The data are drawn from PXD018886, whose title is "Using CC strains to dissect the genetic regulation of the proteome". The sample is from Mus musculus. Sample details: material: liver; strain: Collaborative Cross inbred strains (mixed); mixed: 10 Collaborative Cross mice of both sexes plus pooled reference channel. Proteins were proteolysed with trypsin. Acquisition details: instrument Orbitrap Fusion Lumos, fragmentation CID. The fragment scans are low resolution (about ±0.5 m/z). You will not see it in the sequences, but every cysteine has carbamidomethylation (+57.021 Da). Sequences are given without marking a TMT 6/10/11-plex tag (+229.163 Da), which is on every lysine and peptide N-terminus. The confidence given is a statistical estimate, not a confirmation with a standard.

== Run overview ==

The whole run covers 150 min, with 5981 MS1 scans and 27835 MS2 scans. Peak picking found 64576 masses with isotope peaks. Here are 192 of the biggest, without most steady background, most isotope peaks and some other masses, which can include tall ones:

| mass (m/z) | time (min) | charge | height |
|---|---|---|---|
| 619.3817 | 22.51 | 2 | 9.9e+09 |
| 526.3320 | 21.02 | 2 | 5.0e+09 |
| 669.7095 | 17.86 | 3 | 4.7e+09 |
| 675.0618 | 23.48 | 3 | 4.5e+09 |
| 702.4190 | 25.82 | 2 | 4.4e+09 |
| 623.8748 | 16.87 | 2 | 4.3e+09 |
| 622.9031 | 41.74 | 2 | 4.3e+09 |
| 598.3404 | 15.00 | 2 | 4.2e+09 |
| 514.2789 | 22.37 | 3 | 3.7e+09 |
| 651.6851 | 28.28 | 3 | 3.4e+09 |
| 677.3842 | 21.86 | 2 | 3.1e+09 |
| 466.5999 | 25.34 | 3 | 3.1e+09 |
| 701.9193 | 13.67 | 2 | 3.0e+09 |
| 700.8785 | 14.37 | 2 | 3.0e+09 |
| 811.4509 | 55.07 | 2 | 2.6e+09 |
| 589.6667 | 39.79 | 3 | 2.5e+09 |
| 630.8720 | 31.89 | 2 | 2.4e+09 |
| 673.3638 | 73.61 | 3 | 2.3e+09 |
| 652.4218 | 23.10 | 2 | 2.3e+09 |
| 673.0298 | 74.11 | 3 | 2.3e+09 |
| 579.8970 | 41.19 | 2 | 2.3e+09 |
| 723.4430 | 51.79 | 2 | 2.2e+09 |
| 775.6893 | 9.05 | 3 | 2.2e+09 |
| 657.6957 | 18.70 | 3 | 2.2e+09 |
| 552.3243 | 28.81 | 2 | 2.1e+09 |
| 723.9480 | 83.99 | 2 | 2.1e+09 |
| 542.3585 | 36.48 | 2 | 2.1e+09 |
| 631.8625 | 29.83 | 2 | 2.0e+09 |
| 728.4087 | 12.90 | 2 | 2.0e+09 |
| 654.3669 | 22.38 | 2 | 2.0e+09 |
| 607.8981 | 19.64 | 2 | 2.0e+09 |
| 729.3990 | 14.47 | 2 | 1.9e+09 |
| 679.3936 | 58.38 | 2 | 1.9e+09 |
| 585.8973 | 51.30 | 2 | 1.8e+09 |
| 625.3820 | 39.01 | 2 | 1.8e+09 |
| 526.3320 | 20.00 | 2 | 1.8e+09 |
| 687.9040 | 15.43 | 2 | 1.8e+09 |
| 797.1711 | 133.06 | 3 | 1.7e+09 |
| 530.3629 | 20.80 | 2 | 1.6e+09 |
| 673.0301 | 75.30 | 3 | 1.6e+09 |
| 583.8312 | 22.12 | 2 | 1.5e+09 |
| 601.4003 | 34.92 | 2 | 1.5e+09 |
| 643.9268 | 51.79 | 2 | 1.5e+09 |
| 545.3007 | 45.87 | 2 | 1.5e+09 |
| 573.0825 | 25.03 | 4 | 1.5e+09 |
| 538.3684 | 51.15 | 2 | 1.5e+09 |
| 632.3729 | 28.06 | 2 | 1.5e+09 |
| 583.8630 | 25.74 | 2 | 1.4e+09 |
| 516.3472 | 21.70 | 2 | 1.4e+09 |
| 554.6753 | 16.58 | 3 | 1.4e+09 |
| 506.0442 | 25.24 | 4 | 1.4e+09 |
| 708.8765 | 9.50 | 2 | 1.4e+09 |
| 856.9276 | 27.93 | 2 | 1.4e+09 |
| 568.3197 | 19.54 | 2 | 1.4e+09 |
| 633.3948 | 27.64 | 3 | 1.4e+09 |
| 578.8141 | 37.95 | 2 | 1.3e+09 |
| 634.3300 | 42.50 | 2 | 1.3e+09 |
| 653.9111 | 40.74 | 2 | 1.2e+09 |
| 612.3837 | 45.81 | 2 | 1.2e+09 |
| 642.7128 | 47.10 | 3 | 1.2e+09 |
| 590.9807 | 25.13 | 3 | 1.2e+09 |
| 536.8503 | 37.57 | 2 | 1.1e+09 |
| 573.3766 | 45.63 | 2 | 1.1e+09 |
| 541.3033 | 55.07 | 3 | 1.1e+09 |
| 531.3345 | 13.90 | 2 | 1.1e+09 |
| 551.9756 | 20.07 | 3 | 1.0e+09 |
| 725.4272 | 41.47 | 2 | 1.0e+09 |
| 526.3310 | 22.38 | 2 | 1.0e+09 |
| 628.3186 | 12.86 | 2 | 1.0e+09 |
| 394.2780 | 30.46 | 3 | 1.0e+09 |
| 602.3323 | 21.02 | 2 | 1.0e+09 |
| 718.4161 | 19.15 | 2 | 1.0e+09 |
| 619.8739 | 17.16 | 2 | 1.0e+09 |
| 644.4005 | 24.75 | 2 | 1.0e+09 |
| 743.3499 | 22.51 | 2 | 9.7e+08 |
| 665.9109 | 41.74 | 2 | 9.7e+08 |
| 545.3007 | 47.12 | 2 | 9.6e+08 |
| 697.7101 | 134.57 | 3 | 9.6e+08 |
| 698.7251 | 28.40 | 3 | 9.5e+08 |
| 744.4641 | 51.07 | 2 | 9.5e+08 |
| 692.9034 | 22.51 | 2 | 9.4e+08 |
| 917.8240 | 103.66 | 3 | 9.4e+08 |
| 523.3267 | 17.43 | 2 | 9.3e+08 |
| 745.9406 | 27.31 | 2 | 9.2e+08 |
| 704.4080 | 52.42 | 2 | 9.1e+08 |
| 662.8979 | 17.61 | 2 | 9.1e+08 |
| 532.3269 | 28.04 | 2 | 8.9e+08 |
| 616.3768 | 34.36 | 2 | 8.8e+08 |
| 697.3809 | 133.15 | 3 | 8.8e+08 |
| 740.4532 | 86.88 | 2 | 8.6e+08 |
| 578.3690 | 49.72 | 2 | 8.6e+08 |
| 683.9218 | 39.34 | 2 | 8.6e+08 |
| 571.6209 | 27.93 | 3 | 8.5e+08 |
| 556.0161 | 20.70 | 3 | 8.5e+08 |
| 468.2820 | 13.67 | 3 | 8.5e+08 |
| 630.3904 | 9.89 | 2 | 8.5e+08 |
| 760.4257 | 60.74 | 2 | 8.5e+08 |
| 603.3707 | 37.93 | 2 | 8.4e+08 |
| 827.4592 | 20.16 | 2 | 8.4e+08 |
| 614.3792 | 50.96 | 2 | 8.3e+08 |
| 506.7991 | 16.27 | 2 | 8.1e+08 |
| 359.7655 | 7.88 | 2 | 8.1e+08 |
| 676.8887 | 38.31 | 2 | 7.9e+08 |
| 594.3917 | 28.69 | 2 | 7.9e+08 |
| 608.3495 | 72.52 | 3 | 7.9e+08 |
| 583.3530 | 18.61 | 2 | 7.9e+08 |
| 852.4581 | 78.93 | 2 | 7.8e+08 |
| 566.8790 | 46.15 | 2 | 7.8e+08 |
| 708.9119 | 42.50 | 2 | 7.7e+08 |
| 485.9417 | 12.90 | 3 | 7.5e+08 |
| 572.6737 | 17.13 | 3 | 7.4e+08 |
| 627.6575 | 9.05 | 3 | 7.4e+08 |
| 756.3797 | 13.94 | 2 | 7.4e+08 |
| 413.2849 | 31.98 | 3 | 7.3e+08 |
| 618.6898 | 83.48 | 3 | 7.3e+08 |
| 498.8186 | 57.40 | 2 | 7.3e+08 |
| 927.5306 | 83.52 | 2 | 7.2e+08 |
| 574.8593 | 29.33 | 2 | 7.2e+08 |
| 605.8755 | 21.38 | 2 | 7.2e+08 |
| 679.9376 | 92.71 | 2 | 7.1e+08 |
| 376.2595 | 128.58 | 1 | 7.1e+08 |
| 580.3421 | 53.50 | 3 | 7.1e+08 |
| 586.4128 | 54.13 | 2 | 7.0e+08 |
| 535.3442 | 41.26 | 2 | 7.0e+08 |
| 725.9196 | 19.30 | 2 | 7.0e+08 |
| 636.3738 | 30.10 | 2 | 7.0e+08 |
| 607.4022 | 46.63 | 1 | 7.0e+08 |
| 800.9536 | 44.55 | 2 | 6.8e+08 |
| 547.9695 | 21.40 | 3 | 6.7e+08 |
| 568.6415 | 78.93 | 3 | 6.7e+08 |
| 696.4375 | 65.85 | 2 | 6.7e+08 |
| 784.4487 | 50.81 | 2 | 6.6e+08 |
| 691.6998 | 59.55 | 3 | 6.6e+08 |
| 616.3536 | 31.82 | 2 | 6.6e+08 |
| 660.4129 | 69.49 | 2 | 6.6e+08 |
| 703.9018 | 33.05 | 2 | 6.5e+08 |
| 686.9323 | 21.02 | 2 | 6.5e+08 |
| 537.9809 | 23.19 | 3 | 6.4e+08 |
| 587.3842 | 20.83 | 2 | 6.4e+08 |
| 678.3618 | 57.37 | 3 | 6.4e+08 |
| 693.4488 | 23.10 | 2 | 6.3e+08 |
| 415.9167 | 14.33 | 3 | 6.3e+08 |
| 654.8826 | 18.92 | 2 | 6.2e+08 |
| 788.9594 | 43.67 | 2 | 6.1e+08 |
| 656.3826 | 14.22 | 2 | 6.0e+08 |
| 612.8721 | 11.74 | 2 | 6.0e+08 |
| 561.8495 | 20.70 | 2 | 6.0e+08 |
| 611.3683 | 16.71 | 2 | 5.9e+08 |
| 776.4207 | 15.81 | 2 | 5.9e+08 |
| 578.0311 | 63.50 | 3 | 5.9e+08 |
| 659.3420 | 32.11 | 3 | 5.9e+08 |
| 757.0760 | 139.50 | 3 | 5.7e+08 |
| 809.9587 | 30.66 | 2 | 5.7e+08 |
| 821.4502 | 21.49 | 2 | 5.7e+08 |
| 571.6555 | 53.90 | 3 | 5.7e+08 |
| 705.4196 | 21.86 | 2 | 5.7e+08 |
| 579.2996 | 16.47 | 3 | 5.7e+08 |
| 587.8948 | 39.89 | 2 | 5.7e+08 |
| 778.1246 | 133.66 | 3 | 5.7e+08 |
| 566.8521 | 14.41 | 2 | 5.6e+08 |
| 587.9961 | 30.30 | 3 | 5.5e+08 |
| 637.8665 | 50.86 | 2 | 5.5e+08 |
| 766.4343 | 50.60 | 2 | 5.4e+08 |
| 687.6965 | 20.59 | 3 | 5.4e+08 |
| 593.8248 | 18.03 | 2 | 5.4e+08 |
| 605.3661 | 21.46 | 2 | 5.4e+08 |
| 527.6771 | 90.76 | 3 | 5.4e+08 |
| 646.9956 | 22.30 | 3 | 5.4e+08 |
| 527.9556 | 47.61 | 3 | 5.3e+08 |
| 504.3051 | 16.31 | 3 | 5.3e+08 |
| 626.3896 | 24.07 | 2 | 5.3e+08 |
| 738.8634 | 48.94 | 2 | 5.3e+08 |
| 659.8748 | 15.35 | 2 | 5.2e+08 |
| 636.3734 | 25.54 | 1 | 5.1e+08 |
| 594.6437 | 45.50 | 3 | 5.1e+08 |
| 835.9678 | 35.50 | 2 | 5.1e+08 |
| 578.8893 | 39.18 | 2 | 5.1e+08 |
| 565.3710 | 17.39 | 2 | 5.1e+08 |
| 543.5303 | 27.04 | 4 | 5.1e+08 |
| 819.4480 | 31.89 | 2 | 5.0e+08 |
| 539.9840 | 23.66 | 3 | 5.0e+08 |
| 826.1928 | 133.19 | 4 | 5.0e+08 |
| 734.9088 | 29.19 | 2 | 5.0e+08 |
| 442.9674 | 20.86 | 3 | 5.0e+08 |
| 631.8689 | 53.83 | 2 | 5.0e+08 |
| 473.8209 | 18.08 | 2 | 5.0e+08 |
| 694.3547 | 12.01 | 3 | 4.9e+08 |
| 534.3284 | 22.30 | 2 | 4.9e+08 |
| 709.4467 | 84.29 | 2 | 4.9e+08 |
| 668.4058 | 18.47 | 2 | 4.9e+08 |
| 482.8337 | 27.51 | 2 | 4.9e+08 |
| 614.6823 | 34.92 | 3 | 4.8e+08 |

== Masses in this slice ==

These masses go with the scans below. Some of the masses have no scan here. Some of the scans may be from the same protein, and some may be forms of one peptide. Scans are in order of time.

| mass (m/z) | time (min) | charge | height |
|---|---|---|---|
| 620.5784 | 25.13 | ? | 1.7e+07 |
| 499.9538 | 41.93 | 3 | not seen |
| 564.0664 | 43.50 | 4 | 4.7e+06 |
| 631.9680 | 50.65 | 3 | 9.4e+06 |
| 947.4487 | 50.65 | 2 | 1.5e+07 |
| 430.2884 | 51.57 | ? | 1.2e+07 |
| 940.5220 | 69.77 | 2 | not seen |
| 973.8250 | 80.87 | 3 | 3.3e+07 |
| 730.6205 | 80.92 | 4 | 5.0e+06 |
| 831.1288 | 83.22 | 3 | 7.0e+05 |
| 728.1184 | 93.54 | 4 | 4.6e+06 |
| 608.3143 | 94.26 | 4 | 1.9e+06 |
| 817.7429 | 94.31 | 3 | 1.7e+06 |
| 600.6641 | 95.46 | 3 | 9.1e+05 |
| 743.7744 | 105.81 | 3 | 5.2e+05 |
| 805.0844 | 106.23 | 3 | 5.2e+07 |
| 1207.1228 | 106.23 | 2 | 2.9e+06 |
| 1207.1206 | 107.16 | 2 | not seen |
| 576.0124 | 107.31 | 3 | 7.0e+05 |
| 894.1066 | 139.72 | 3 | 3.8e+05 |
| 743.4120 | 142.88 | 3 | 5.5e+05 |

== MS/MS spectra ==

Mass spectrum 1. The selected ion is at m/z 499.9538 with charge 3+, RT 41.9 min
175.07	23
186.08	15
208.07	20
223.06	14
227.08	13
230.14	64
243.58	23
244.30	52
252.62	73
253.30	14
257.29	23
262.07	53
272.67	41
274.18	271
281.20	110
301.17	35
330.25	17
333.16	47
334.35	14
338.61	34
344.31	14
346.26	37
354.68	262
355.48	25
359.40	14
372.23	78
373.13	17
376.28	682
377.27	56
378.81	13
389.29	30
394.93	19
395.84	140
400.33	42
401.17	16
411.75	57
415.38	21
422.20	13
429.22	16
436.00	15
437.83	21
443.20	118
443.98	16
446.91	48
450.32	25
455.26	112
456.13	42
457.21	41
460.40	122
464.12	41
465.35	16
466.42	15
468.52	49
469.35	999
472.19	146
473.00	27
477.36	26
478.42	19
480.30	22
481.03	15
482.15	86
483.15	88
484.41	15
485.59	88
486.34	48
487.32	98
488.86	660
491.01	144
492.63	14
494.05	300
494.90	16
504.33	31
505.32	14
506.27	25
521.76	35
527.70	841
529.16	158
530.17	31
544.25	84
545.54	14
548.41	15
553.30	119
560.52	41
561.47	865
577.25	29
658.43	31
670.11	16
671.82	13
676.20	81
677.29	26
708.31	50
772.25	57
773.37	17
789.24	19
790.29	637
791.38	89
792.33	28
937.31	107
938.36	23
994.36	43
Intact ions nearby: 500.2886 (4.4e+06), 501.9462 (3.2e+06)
Identified fragments: y1 = 376.28 | y2 = 504.33 | y3++ = 281.20 | y4 = 708.31 | y4++ = 354.68 | y5++ = 411.75 | y6++ = 485.59 | b1 = 301.17 | b2 = 400.33 | b3 = 529.16 | b4 = 676.20 | b4++ = 338.61 | b5 = 790.29 | b5++ = 395.84 | b6 = 937.31 | b6++ = 469.35 | b7 = 994.36 | y2-NH3 = 487.32 | y3-NH3 = 544.25 | b6-H2O++ = 460.40 | b7-H2O++ = 488.86 | a2 = 372.23 | y3 or b8++ = 561.47 | prec-H2O+++ = 494.05 | y1 isotope = 377.27 | b2 isotope = 401.17 | y2 isotope = 505.32 | b3 isotope = 530.17 | b4 isotope = 677.29 | b5 isotope = 791.38 | b6 isotope = 938.36
Putative IDs:
1) AVEFNFGQK (prob. 99%)

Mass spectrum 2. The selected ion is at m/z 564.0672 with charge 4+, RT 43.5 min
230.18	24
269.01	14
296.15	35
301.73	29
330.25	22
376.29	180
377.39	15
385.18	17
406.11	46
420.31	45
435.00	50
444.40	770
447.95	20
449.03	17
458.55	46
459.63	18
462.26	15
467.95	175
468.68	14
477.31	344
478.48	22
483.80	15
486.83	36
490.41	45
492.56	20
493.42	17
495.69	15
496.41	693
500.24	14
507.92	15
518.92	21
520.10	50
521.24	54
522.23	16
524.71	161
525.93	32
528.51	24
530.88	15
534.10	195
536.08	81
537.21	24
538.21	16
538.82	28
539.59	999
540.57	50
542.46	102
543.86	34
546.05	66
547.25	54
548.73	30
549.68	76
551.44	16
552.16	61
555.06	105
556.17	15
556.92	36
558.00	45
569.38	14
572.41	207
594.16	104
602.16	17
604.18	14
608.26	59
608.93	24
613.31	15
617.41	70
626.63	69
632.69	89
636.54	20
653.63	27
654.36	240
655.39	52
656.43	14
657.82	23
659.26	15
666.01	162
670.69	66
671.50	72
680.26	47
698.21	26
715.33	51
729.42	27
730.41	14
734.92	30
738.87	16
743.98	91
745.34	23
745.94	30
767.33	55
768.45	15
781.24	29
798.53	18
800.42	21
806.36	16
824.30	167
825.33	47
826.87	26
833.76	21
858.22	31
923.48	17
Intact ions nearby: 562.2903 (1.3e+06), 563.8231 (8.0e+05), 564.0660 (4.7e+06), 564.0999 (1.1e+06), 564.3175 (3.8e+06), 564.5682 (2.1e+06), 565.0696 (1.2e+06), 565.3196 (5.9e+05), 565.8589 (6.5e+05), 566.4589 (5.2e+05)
Identified fragments: y1 = 376.29 | y3 = 654.36 | y4 = 767.33 | y5 = 824.30 | b9++ = 666.01 | b9+++ = 444.40 | b10+++ = 477.31 | b11++ = 743.98 | b11+++ = 496.41 | b12+++ = 534.10 | b13+++ = 572.41 | y2 or b7++ = 539.59 | y1 isotope = 377.39 | y3 isotope = 655.39 | y4 isotope = 768.45 | y5 isotope = 825.33
Putative IDs:
1) RPAIFTYHDVGLN[Deamidated]YK (prob. 98%)

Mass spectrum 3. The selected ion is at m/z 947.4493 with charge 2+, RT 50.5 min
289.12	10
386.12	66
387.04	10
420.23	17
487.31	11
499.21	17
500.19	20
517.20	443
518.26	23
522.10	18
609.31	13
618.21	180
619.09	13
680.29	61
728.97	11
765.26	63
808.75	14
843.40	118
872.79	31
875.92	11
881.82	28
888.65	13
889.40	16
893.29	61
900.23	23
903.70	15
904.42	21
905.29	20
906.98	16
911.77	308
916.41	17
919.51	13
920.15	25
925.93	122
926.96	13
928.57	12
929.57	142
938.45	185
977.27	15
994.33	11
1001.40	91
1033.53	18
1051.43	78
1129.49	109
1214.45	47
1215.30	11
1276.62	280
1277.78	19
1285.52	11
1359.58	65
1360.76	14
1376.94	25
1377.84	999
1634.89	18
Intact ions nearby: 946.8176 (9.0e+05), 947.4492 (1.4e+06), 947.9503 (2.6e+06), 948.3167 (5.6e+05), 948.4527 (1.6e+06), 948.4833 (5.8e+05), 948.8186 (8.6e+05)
Identified fragments: y4 = 517.20 | y5 = 618.21 | y6 = 765.26 | y7 = 893.29 | y9 = 1051.43 | y10 = 1214.45 | b4 = 680.29 | b5 = 843.40 | b6 = 900.23 | b7 = 1001.40 | b8 = 1129.49 | b9 = 1276.62 | b10 = 1377.84 | b10-H2O = 1359.58 | prec-H2O++ = 938.45 | y4 isotope = 518.26 | y5 isotope = 619.09 | y10 isotope = 1215.30 | b9 isotope = 1277.78 | b10-H2O isotope = 1360.76
Putative IDs:
1) YESAYGTQFTPCQL (prob. 99%)

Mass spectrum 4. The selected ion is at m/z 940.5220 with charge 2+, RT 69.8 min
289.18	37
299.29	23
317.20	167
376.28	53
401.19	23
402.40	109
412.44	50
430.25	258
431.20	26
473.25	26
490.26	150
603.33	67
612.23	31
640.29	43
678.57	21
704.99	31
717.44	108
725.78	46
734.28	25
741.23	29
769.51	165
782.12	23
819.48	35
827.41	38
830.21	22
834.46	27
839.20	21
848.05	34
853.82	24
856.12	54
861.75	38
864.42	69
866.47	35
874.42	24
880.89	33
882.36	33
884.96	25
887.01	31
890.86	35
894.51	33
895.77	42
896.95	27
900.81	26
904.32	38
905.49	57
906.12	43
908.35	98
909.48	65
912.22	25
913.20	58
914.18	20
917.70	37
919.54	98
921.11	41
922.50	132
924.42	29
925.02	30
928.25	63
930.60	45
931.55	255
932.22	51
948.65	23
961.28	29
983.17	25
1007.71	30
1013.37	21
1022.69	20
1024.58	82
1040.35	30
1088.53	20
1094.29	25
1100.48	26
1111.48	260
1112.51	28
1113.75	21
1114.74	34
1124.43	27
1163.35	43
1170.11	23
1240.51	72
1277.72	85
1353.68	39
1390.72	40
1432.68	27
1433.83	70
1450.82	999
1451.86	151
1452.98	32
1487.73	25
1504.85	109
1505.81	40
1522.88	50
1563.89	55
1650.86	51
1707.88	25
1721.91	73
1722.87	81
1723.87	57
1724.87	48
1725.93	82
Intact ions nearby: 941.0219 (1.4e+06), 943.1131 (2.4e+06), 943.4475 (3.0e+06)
Identified fragments: y1 = 376.28 | y2 = 490.26 | y3 = 603.33 | y4 = 717.44 | y5 = 864.42 | y6 = 1024.58 | y7 = 1111.48 | y8 = 1240.51 | y9 = 1353.68 | y10 = 1450.82 | y11 = 1563.89 | b1 = 317.20 | b2 = 430.25 | b4 = 640.29 | b5 = 769.51 | b9 = 1277.72 | b10 = 1390.72 | b11 = 1504.85 | y2-NH3 = 473.25 | y10-H2O = 1432.68 | b11-NH3 = 1487.73 | a1 = 289.18 | a2 = 402.40 | prec-H2O++ = 931.55 | b2 isotope = 431.20 | y7 isotope = 1112.51 | y10 isotope = 1451.86 | b11 isotope = 1505.81
Putative IDs:
1) SIPLESCFNINK (prob. 99%)

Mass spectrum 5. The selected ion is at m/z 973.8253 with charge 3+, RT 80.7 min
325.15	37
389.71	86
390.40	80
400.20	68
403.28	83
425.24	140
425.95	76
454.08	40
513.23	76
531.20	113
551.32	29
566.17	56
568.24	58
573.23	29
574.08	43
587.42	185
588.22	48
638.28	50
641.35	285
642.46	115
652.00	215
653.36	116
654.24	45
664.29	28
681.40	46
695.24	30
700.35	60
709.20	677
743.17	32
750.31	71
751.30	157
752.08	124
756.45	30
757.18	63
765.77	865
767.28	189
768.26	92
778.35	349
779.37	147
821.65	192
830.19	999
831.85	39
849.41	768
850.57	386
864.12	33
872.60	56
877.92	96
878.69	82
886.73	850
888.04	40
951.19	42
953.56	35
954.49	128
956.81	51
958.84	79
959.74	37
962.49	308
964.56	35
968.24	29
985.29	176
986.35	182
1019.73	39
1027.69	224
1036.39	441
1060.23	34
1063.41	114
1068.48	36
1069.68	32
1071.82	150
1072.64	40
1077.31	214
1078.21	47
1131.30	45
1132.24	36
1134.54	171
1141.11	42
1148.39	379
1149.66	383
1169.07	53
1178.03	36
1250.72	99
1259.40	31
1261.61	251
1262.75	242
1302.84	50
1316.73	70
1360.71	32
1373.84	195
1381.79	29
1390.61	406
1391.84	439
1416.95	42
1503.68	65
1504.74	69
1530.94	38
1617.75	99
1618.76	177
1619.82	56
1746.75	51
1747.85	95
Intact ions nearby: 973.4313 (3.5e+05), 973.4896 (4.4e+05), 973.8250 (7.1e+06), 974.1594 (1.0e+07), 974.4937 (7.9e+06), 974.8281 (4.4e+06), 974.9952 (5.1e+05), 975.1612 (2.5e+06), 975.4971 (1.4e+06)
Identified fragments: y3 = 403.28 | y4 = 566.17 | y5 = 653.36 | y6 = 767.28 | y7 = 985.29 | y8 = 1148.39 | y9 = 1261.61 | y10 = 1390.61 | y11 = 1503.68 | y12 = 1617.75 | y13 = 1746.75 | y16++ = 1036.39 | y17++ = 1071.82 | b2 = 400.20 | b3 = 513.23 | b4 = 641.35 | b5 = 778.35 | b5++ = 389.71 | b6 = 849.41 | b6++ = 425.24 | b8++ = 531.20 | b9++ = 587.42 | b10++ = 652.00 | b11++ = 709.20 | b12++ = 765.77 | b13++ = 830.19 | b14++ = 886.73 | b16++ = 1077.31 | b17++ = 1134.54 | b14-NH3++ or b14-H2O++ = 877.92 | b4 isotope = 642.46 | y5 isotope = 654.24 | y6 isotope = 768.26 | b5 isotope = 779.37 | b6 isotope = 850.57 | y9 isotope = 1262.75 | y11 isotope = 1504.74
Putative IDs:
1) GIIQHAPNLENIELYW[Dioxidation]NSYNNR (prob. 90%)

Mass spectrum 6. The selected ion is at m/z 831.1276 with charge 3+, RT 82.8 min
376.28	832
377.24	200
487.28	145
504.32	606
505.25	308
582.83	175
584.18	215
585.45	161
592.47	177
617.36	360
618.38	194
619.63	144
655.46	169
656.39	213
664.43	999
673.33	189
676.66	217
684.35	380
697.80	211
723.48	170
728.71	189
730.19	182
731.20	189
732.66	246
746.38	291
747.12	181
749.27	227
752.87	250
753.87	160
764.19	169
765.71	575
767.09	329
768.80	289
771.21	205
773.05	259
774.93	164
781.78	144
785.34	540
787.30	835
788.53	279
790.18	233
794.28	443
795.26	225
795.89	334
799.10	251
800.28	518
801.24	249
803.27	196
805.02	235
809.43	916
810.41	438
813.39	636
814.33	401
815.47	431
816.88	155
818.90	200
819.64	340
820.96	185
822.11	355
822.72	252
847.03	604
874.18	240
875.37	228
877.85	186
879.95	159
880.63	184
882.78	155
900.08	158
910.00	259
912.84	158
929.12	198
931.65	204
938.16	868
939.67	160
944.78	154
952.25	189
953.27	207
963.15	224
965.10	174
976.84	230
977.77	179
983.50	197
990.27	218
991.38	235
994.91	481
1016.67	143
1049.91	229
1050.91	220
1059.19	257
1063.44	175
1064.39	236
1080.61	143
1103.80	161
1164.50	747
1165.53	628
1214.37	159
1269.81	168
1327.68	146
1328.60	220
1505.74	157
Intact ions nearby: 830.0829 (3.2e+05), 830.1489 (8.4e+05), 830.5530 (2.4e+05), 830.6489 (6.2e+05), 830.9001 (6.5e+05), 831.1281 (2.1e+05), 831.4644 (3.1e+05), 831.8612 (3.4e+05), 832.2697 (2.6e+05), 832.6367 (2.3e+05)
Identified fragments: y1 = 376.28 | y2 = 504.32 | y3 = 617.36 | y4 = 746.38 | y9 = 1327.68 | y9++ = 664.43 | b3 = 585.45 | b4 = 684.35 | b5 = 785.34 | b7 = 1063.44 | b8 = 1164.50 | b8++ = 582.83 | b11++ = 752.87 | b12++ = 809.43 | b14++ = 938.16 | b15++ = 994.91 | y2-NH3 = 487.28 | y1 isotope = 377.24 | y3 isotope = 618.38 | b8 isotope = 1165.53
Putative IDs:
1) EIIVTDYTPQN[Deamidated]LQELQK (prob. 60%)
2) EIIVTDYTPQ[Deamidated]NLQELQK (prob. 30%)

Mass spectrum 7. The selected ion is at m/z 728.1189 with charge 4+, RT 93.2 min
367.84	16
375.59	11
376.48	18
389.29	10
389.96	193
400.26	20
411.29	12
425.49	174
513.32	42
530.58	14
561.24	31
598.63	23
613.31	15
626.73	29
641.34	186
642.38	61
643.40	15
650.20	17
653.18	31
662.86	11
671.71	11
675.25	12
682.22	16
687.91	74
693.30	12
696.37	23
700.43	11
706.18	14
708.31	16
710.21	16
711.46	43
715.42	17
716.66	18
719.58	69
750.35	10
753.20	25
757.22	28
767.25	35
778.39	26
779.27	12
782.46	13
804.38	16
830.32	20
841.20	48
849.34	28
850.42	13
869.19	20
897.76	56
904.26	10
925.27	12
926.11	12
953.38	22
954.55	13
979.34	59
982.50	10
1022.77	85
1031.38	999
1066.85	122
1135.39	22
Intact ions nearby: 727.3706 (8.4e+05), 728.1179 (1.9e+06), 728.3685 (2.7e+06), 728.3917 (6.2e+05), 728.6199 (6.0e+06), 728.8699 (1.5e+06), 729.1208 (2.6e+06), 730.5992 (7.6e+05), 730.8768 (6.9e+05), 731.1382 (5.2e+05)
Relative to scan 5, the neutral mass is about 10.01 Da lighter. The peaks in common include scan 5's b3, b4, b5, b5++, b6, b6++, y5 and y6. Shifted by that mass, divided by the ion's charge: scan 5's y16++ to 1031.38, y17++ to 1066.85.
Identified fragments: y5 = 653.18 | y6 = 767.25 | y7 = 953.38 | y16++ = 1031.38 | y17++ = 1066.85 | b2 = 400.26 | b3 = 513.32 | b4 = 641.34 | b5 = 778.39 | b5++ = 389.96 | b6 = 849.34 | b6++ = 425.49 | b4 isotope = 642.38 | b5 isotope = 779.27 | b6 isotope = 850.42 | y7 isotope = 954.55
Putative IDs:
1) GIIQHAPNLENIELYWNSYNNR and a sodium ion in place of a proton (+21.982 Da), position not fixed by the fragments (prob. 90%)

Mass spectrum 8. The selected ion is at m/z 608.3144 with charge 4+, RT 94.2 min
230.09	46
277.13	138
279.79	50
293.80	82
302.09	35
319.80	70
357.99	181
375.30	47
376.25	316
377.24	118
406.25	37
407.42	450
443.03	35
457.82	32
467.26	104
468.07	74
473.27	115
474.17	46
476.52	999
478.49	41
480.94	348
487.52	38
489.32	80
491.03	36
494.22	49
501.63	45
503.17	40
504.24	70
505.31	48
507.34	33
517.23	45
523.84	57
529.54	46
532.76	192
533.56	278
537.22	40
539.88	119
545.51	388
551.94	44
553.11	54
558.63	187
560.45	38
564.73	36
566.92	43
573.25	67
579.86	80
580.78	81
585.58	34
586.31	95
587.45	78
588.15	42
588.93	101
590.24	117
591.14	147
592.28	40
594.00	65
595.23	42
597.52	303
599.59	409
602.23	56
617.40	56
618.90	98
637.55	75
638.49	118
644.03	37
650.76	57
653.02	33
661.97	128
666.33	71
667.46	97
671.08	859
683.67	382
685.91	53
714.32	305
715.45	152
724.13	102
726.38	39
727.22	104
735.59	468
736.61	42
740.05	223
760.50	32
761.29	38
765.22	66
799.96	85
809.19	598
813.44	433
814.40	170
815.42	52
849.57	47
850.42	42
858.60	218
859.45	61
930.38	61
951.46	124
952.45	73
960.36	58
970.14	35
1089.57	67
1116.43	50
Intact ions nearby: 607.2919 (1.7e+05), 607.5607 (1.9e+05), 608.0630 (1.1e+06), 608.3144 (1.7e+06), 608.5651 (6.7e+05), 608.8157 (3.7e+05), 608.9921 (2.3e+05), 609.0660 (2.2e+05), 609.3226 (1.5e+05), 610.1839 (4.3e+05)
Identified fragments: y1 = 376.25 | y3 = 638.49 | y6 = 951.46 | y6++ = 476.52 | y7++ = 532.76 | y8++ = 597.52 | y9++ = 671.08 | y10++ = 735.59 | y11++ = 809.19 | y12++ = 858.60 | b2 = 473.27 | b3 = 586.31 | b3++ = 293.80 | b4 = 714.32 | b5 = 813.44 | b5++ = 407.42 | b6++ = 480.94 | b7 = 1089.57 | b7++ = 545.51 | b8++ = 618.90 | b9++ = 683.67 | b10++ = 740.05 | y9-H2O++ = 661.97 | y11-H2O++ = 799.96 | b2 isotope = 474.17 | b4 isotope = 715.45 | b5 isotope = 814.40 | y6 isotope = 952.45
Putative IDs:
1) ENIQVFEFELPSEDM[Oxidation]K isolated at M+1 (prob. 99%)

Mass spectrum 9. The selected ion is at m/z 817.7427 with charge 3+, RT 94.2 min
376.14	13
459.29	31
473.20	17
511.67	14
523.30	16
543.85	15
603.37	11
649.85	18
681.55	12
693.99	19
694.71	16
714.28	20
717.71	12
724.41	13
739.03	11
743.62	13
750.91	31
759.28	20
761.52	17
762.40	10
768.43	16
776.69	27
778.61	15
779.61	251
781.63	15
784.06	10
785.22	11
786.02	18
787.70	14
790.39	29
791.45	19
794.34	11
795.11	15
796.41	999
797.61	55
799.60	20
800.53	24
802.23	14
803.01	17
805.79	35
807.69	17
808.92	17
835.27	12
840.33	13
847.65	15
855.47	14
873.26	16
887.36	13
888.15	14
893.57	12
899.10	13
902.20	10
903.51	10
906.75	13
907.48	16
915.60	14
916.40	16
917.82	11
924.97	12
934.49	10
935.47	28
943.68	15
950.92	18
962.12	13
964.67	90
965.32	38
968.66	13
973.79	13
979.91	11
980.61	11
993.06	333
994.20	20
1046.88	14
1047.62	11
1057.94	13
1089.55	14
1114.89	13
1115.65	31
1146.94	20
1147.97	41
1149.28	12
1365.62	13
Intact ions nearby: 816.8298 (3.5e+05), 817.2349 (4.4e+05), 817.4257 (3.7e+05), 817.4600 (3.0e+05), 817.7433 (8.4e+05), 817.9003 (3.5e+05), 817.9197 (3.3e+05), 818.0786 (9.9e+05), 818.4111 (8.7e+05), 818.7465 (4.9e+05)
Identified fragments: -
Putative IDs: no confident match

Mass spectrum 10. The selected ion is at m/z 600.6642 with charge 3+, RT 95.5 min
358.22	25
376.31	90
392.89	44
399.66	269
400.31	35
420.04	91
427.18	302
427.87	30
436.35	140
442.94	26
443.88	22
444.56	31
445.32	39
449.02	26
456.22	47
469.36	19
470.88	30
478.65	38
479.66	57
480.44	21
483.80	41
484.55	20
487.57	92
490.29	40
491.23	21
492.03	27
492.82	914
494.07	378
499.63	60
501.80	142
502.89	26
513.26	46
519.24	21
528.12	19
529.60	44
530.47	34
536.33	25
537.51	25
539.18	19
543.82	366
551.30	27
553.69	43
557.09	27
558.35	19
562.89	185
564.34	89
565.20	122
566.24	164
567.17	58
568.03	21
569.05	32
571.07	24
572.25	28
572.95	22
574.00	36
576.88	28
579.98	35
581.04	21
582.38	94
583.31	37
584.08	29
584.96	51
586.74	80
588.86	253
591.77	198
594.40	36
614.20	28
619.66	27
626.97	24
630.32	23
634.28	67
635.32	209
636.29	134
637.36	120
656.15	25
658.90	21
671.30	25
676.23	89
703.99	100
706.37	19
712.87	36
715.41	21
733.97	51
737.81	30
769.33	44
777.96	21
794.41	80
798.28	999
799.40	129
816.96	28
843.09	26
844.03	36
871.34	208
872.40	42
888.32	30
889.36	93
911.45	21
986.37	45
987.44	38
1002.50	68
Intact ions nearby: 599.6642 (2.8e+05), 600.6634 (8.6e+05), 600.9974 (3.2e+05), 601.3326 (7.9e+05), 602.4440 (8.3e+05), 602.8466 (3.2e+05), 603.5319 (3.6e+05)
Identified fragments: y7 = 798.28 | y7++ = 399.66 | y8 = 911.45 | b5 = 715.41 | b7 = 889.36 | b8 = 1002.50 | b8++ = 501.80 | b7-H2O = 871.34 | b7-H2O++ = 436.35 | b8-H2O++ = 492.82 | y7 isotope = 799.40 | b7-H2O isotope = 872.40
Putative IDs:
1) LTGLTSSIPDM[Oxidation]ILGH (prob. 98%)

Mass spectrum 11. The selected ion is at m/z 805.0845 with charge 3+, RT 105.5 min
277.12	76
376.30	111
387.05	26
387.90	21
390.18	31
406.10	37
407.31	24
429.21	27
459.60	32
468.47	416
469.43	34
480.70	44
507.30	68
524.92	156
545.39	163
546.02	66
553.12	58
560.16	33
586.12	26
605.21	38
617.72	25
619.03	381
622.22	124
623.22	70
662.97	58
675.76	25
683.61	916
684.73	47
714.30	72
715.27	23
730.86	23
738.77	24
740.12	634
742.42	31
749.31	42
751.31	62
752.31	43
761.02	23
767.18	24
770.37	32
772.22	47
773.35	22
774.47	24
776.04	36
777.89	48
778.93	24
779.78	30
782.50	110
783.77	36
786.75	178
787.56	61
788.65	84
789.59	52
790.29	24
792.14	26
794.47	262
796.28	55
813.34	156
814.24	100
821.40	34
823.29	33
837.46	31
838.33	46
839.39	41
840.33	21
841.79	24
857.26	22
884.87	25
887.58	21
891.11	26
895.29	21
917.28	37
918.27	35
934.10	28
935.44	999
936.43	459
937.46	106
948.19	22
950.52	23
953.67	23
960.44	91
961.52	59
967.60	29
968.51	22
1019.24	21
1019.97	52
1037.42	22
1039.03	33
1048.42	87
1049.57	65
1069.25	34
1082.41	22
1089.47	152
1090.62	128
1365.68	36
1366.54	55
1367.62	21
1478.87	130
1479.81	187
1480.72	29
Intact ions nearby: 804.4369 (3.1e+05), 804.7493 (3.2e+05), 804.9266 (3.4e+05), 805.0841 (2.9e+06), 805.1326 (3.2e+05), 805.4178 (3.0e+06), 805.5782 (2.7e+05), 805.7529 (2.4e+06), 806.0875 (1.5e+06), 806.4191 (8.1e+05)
Identified fragments: y2 = 507.30 | y3 = 622.22 | y4 = 751.31 | y5 = 838.33 | y6 = 935.44 | y6++ = 468.47 | y7 = 1048.42 | y7++ = 524.92 | b4 = 714.30 | b5 = 813.34 | b6 = 960.44 | b7 = 1089.47 | b7++ = 545.39 | b8++ = 619.03 | b9 = 1365.68 | b9++ = 683.61 | b10 = 1478.87 | b10++ = 740.12 | b11++ = 788.65 | y3-NH3 = 605.21 | y1 or y4++ = 376.30 | b4 isotope = 715.27 | b5 isotope = 814.24 | y6 isotope = 936.43 | b6 isotope = 961.52 | y7 isotope = 1049.57 | b7 isotope = 1090.62
Putative IDs:
1) ENIQVFEFELPSEDMK (prob. 99%)

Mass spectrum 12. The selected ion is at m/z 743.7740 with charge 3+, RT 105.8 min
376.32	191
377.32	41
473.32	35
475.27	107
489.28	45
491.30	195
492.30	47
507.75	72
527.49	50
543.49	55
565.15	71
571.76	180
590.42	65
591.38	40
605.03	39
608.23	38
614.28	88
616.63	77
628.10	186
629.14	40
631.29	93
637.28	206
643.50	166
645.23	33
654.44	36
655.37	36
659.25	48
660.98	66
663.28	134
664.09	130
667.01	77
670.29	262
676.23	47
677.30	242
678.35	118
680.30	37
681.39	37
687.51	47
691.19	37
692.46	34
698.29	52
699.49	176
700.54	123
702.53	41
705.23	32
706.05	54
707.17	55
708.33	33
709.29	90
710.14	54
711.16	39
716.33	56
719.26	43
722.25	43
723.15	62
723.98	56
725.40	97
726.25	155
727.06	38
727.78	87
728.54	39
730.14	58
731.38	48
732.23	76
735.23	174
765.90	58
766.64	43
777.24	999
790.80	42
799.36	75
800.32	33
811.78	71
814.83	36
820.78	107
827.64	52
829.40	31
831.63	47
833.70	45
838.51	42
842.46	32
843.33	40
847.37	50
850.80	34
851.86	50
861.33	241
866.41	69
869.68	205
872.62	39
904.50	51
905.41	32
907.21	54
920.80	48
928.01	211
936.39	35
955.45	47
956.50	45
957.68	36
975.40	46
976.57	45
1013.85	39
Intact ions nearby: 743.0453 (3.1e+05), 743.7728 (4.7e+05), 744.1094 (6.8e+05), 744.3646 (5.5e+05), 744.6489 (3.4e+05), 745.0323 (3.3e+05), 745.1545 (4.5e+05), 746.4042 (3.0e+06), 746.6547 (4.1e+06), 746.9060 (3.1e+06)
Identified fragments: y1 = 376.32 | y2 = 491.30 | y3 = 590.42 | y4 = 677.30 | y6 = 904.50 | b5 = 655.37 | b11++ = 571.76 | b12++ = 628.10 | b13++ = 663.28 | b14++ = 727.78 | b15++ = 777.24 | b16++ = 820.78 | b18++ = 928.01 | y11++ or b5-H2O = 637.28 | y1 isotope = 377.32 | y2 isotope = 492.30 | y4 isotope = 678.35 | y6 isotope = 905.41
Putative IDs:
1) AILGAGLMGAGIAQVSVDK (prob. 99%)

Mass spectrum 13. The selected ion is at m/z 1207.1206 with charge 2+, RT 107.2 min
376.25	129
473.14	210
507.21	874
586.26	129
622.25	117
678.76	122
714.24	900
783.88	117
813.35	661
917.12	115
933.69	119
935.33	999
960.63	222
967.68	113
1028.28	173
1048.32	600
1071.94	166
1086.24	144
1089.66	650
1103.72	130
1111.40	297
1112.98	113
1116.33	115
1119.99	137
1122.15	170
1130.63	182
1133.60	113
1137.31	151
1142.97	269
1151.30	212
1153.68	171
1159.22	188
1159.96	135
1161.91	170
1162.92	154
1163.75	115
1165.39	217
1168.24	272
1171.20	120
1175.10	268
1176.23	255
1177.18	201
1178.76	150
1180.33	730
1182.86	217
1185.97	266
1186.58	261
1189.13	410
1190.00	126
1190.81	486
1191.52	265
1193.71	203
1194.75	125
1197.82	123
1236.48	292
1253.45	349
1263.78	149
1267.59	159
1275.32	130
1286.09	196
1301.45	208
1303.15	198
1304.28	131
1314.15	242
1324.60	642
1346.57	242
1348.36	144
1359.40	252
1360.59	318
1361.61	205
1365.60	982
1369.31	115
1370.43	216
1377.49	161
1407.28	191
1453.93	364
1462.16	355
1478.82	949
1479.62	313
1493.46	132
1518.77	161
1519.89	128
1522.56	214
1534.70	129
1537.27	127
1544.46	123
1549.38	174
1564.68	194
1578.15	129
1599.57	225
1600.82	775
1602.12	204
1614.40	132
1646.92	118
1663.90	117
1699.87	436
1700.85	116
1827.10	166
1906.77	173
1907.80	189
Same neutral mass as scan 11, in a different charge state, but 2 min later. Shared peaks include that scan's b6, b7, b9, b10, y2, y3, y6 and y7.
Identified fragments: y1 = 376.25 | y2 = 507.21 | y3 = 622.25 | y6 = 935.33 | y7 = 1048.32 | y9 = 1324.60 | y10 = 1453.93 | y11 = 1600.82 | y12 = 1699.87 | b2 = 473.14 | b3 = 586.26 | b4 = 714.24 | b5 = 813.35 | b6 = 960.63 | b7 = 1089.66 | b8 = 1236.48 | b9 = 1365.60 | b10 = 1478.82 | b14 = 1906.77 | b10 isotope = 1479.62 | y12 isotope = 1700.85 | b14 isotope = 1907.80
Putative IDs:
1) ENIQVFEFELPSEDMK (prob. 99%)

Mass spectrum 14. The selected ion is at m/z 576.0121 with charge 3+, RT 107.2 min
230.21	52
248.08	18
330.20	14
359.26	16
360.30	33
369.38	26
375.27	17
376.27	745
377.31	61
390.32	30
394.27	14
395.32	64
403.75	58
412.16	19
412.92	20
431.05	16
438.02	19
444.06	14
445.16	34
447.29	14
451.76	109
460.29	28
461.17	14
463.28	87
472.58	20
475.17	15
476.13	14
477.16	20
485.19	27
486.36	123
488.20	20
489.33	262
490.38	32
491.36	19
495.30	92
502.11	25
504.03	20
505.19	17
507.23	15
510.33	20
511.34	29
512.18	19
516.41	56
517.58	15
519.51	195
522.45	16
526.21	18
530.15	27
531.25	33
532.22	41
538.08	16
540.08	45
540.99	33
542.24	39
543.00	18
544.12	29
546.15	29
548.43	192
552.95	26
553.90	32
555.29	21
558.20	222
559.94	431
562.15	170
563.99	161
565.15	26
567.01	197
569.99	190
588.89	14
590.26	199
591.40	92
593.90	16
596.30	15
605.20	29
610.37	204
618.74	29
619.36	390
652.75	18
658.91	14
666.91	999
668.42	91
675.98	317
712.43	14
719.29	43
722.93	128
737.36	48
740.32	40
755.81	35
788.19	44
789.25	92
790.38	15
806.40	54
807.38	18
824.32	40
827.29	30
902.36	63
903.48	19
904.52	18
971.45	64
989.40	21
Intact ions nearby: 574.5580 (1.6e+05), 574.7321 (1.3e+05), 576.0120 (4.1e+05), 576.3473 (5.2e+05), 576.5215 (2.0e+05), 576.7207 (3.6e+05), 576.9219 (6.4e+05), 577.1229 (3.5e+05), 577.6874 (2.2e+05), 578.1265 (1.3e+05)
Identified fragments: y1 = 376.27 | y2 = 489.33 | y4 = 737.36 | y5 = 824.32 | b5 = 789.25 | b6 = 902.36 | b6++ = 451.76 | b7 = 989.40 | b7++ = 495.30 | b9++ = 619.36 | b7-H2O++ = 486.36 | b8-H2O++ = 559.94 | b9-H2O++ = 610.37 | b10-H2O++ = 666.91 | y3 or y8++ = 590.26 | prec-H2O+++ = 569.99 | y1 isotope = 377.31 | y2 isotope = 490.38 | b5 isotope = 790.38 | b6 isotope = 903.48
Putative IDs:
1) M[Oxidation]GIEILSFTIK (prob. 99%)

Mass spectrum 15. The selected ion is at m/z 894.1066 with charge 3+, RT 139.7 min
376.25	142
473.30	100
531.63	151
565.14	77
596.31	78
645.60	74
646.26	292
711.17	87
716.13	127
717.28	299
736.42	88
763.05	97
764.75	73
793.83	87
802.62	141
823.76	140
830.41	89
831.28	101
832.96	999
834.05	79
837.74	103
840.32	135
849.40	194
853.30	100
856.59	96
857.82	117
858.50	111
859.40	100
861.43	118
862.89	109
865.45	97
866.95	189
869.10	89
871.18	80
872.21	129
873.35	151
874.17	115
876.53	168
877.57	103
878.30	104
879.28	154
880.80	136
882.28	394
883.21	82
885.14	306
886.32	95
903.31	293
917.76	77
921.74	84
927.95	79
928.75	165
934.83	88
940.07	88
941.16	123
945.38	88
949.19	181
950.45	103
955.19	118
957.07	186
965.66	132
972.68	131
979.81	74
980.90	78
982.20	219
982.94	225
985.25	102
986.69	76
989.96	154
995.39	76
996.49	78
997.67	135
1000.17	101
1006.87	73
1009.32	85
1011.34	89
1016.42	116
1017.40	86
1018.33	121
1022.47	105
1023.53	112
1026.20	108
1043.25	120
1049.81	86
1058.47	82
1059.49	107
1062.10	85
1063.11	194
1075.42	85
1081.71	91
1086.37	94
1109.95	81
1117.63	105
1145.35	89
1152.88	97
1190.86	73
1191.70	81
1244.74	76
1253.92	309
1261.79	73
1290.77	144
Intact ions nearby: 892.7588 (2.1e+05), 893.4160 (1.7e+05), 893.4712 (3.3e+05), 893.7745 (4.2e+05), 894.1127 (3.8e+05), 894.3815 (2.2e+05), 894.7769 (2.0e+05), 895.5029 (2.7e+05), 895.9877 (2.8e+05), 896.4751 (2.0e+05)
Identified fragments: y5 = 646.26 | y6 = 717.28 | y7 = 903.31 | y8 = 1016.42 | y9 = 1145.35 | y15++ = 940.07 | b8 = 1191.70 | b8++ = 596.31 | b9 = 1290.77 | b12++ = 832.96 | b19++ = 1253.92 | y16-H2O++ = 995.39 | b19-H2O++ = 1244.74 | y8 isotope = 1017.40
Putative IDs:
1) EVQSEFIEVMNEIWAN[Deamidated]DQIR (prob. 70%)
2) EVQSEFIEVMNEIWANDQ[Deamidated]IR (prob. 25%)

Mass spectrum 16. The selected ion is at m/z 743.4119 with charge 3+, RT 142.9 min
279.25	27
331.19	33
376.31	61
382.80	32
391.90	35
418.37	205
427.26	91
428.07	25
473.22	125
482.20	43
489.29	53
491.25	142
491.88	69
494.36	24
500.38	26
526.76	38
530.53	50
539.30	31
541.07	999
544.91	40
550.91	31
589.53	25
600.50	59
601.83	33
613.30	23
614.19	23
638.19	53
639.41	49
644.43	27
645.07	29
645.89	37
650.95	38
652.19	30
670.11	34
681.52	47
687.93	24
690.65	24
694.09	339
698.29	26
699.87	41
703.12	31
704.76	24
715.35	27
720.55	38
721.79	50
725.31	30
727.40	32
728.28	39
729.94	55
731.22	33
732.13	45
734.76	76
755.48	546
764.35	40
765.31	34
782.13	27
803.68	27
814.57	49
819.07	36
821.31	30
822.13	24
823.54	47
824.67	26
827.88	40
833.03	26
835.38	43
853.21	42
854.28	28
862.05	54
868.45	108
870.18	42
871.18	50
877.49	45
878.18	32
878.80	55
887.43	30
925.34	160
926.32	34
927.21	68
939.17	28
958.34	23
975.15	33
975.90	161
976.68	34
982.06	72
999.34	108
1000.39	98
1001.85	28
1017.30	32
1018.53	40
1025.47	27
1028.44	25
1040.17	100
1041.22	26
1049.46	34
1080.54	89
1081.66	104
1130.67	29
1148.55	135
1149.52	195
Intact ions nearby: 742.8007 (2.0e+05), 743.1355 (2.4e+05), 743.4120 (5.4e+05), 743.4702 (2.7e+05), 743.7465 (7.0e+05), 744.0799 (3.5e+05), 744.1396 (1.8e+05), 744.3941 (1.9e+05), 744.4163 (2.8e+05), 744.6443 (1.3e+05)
Identified fragments: y2 = 279.25 | y10 = 1148.55 | b1 = 331.19 | b7++ = 427.26 | b8++ = 491.25 | b9 = 1080.54 | b9++ = 541.07 | b15++ = 868.45 | b16++ = 925.34 | b17++ = 975.90 | b18-H2O++ = 1040.17
Putative IDs:
1) TPPLGSAQVPLADCVLTFL (prob. 90%)

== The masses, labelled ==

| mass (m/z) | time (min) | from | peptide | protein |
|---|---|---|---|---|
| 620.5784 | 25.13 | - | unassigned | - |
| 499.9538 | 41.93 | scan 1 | AVEFNFGQK | Hnrnpu |
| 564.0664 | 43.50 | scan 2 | RPAIFTYHDVGLN[Deamidated]YK | Ndrg2 |
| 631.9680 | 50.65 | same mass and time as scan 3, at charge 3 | YESAYGTQFTPCQL | Hadha |
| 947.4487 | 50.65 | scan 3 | YESAYGTQFTPCQL | Hadha |
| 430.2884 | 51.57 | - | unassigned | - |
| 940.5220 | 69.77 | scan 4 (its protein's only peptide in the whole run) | SIPLESCFNINK | Irs1 (rests on one peptide) |
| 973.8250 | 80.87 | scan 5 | GIIQHAPNLENIELYW[Dioxidation]NSYNNR | Ndrg2 |
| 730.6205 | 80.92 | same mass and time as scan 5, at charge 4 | GIIQHAPNLENIELYW[Dioxidation]NSYNNR | Ndrg2 |
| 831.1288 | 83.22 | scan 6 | EIIVTDYTPQN[Deamidated]LQELQK (site uncertain) | Inmt |
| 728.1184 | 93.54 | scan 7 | GIIQHAPNLENIELYWNSYNNR with a sodium ion in place of a proton (+21.982 Da); the site is not settled | Ndrg2 |
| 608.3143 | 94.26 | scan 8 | ENIQVFEFELPSEDM[Oxidation]K isolated at M+1 | Akr1c19 |
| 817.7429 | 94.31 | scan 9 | unassigned | - |
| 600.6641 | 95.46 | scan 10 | LTGLTSSIPDM[Oxidation]ILGH | Ndrg2 |
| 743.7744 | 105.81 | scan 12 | AILGAGLMGAGIAQVSVDK | Hadha |
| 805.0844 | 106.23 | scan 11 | ENIQVFEFELPSEDMK | Akr1c19 |
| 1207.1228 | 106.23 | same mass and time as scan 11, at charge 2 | ENIQVFEFELPSEDMK | Akr1c19 |
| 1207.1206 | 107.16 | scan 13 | ENIQVFEFELPSEDMK | Akr1c19 |
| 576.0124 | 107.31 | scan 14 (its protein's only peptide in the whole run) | M[Oxidation]GIEILSFTIK | Flot2 (rests on one peptide) |
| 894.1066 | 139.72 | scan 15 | EVQSEFIEVMNEIWAN[Deamidated]DQIR (site uncertain) | Hadha |
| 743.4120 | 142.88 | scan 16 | TPPLGSAQVPLADCVLTFL | Inmt |

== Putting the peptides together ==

- Scans 2, 5, 7 and 10: 3 peptides of Protein NDRG2 (Ndrg2, Q9QYG0). These scans cover residues 62-76, 186-200 and 219-240 of its 371 residues.
- Scans 3, 12 and 15: 3 peptides of Trifunctional enzyme subunit alpha, mitochondrial (Hadha, Q8BMS1). These scans cover residues 67-86, 365-383 and 736-749 of its 763 residues.
- Scans 6 and 16: 2 peptides of Indolethylamine N-methyltransferase (Inmt, P40936). These scans cover residues 81-97 and 147-165 of its 264 residues.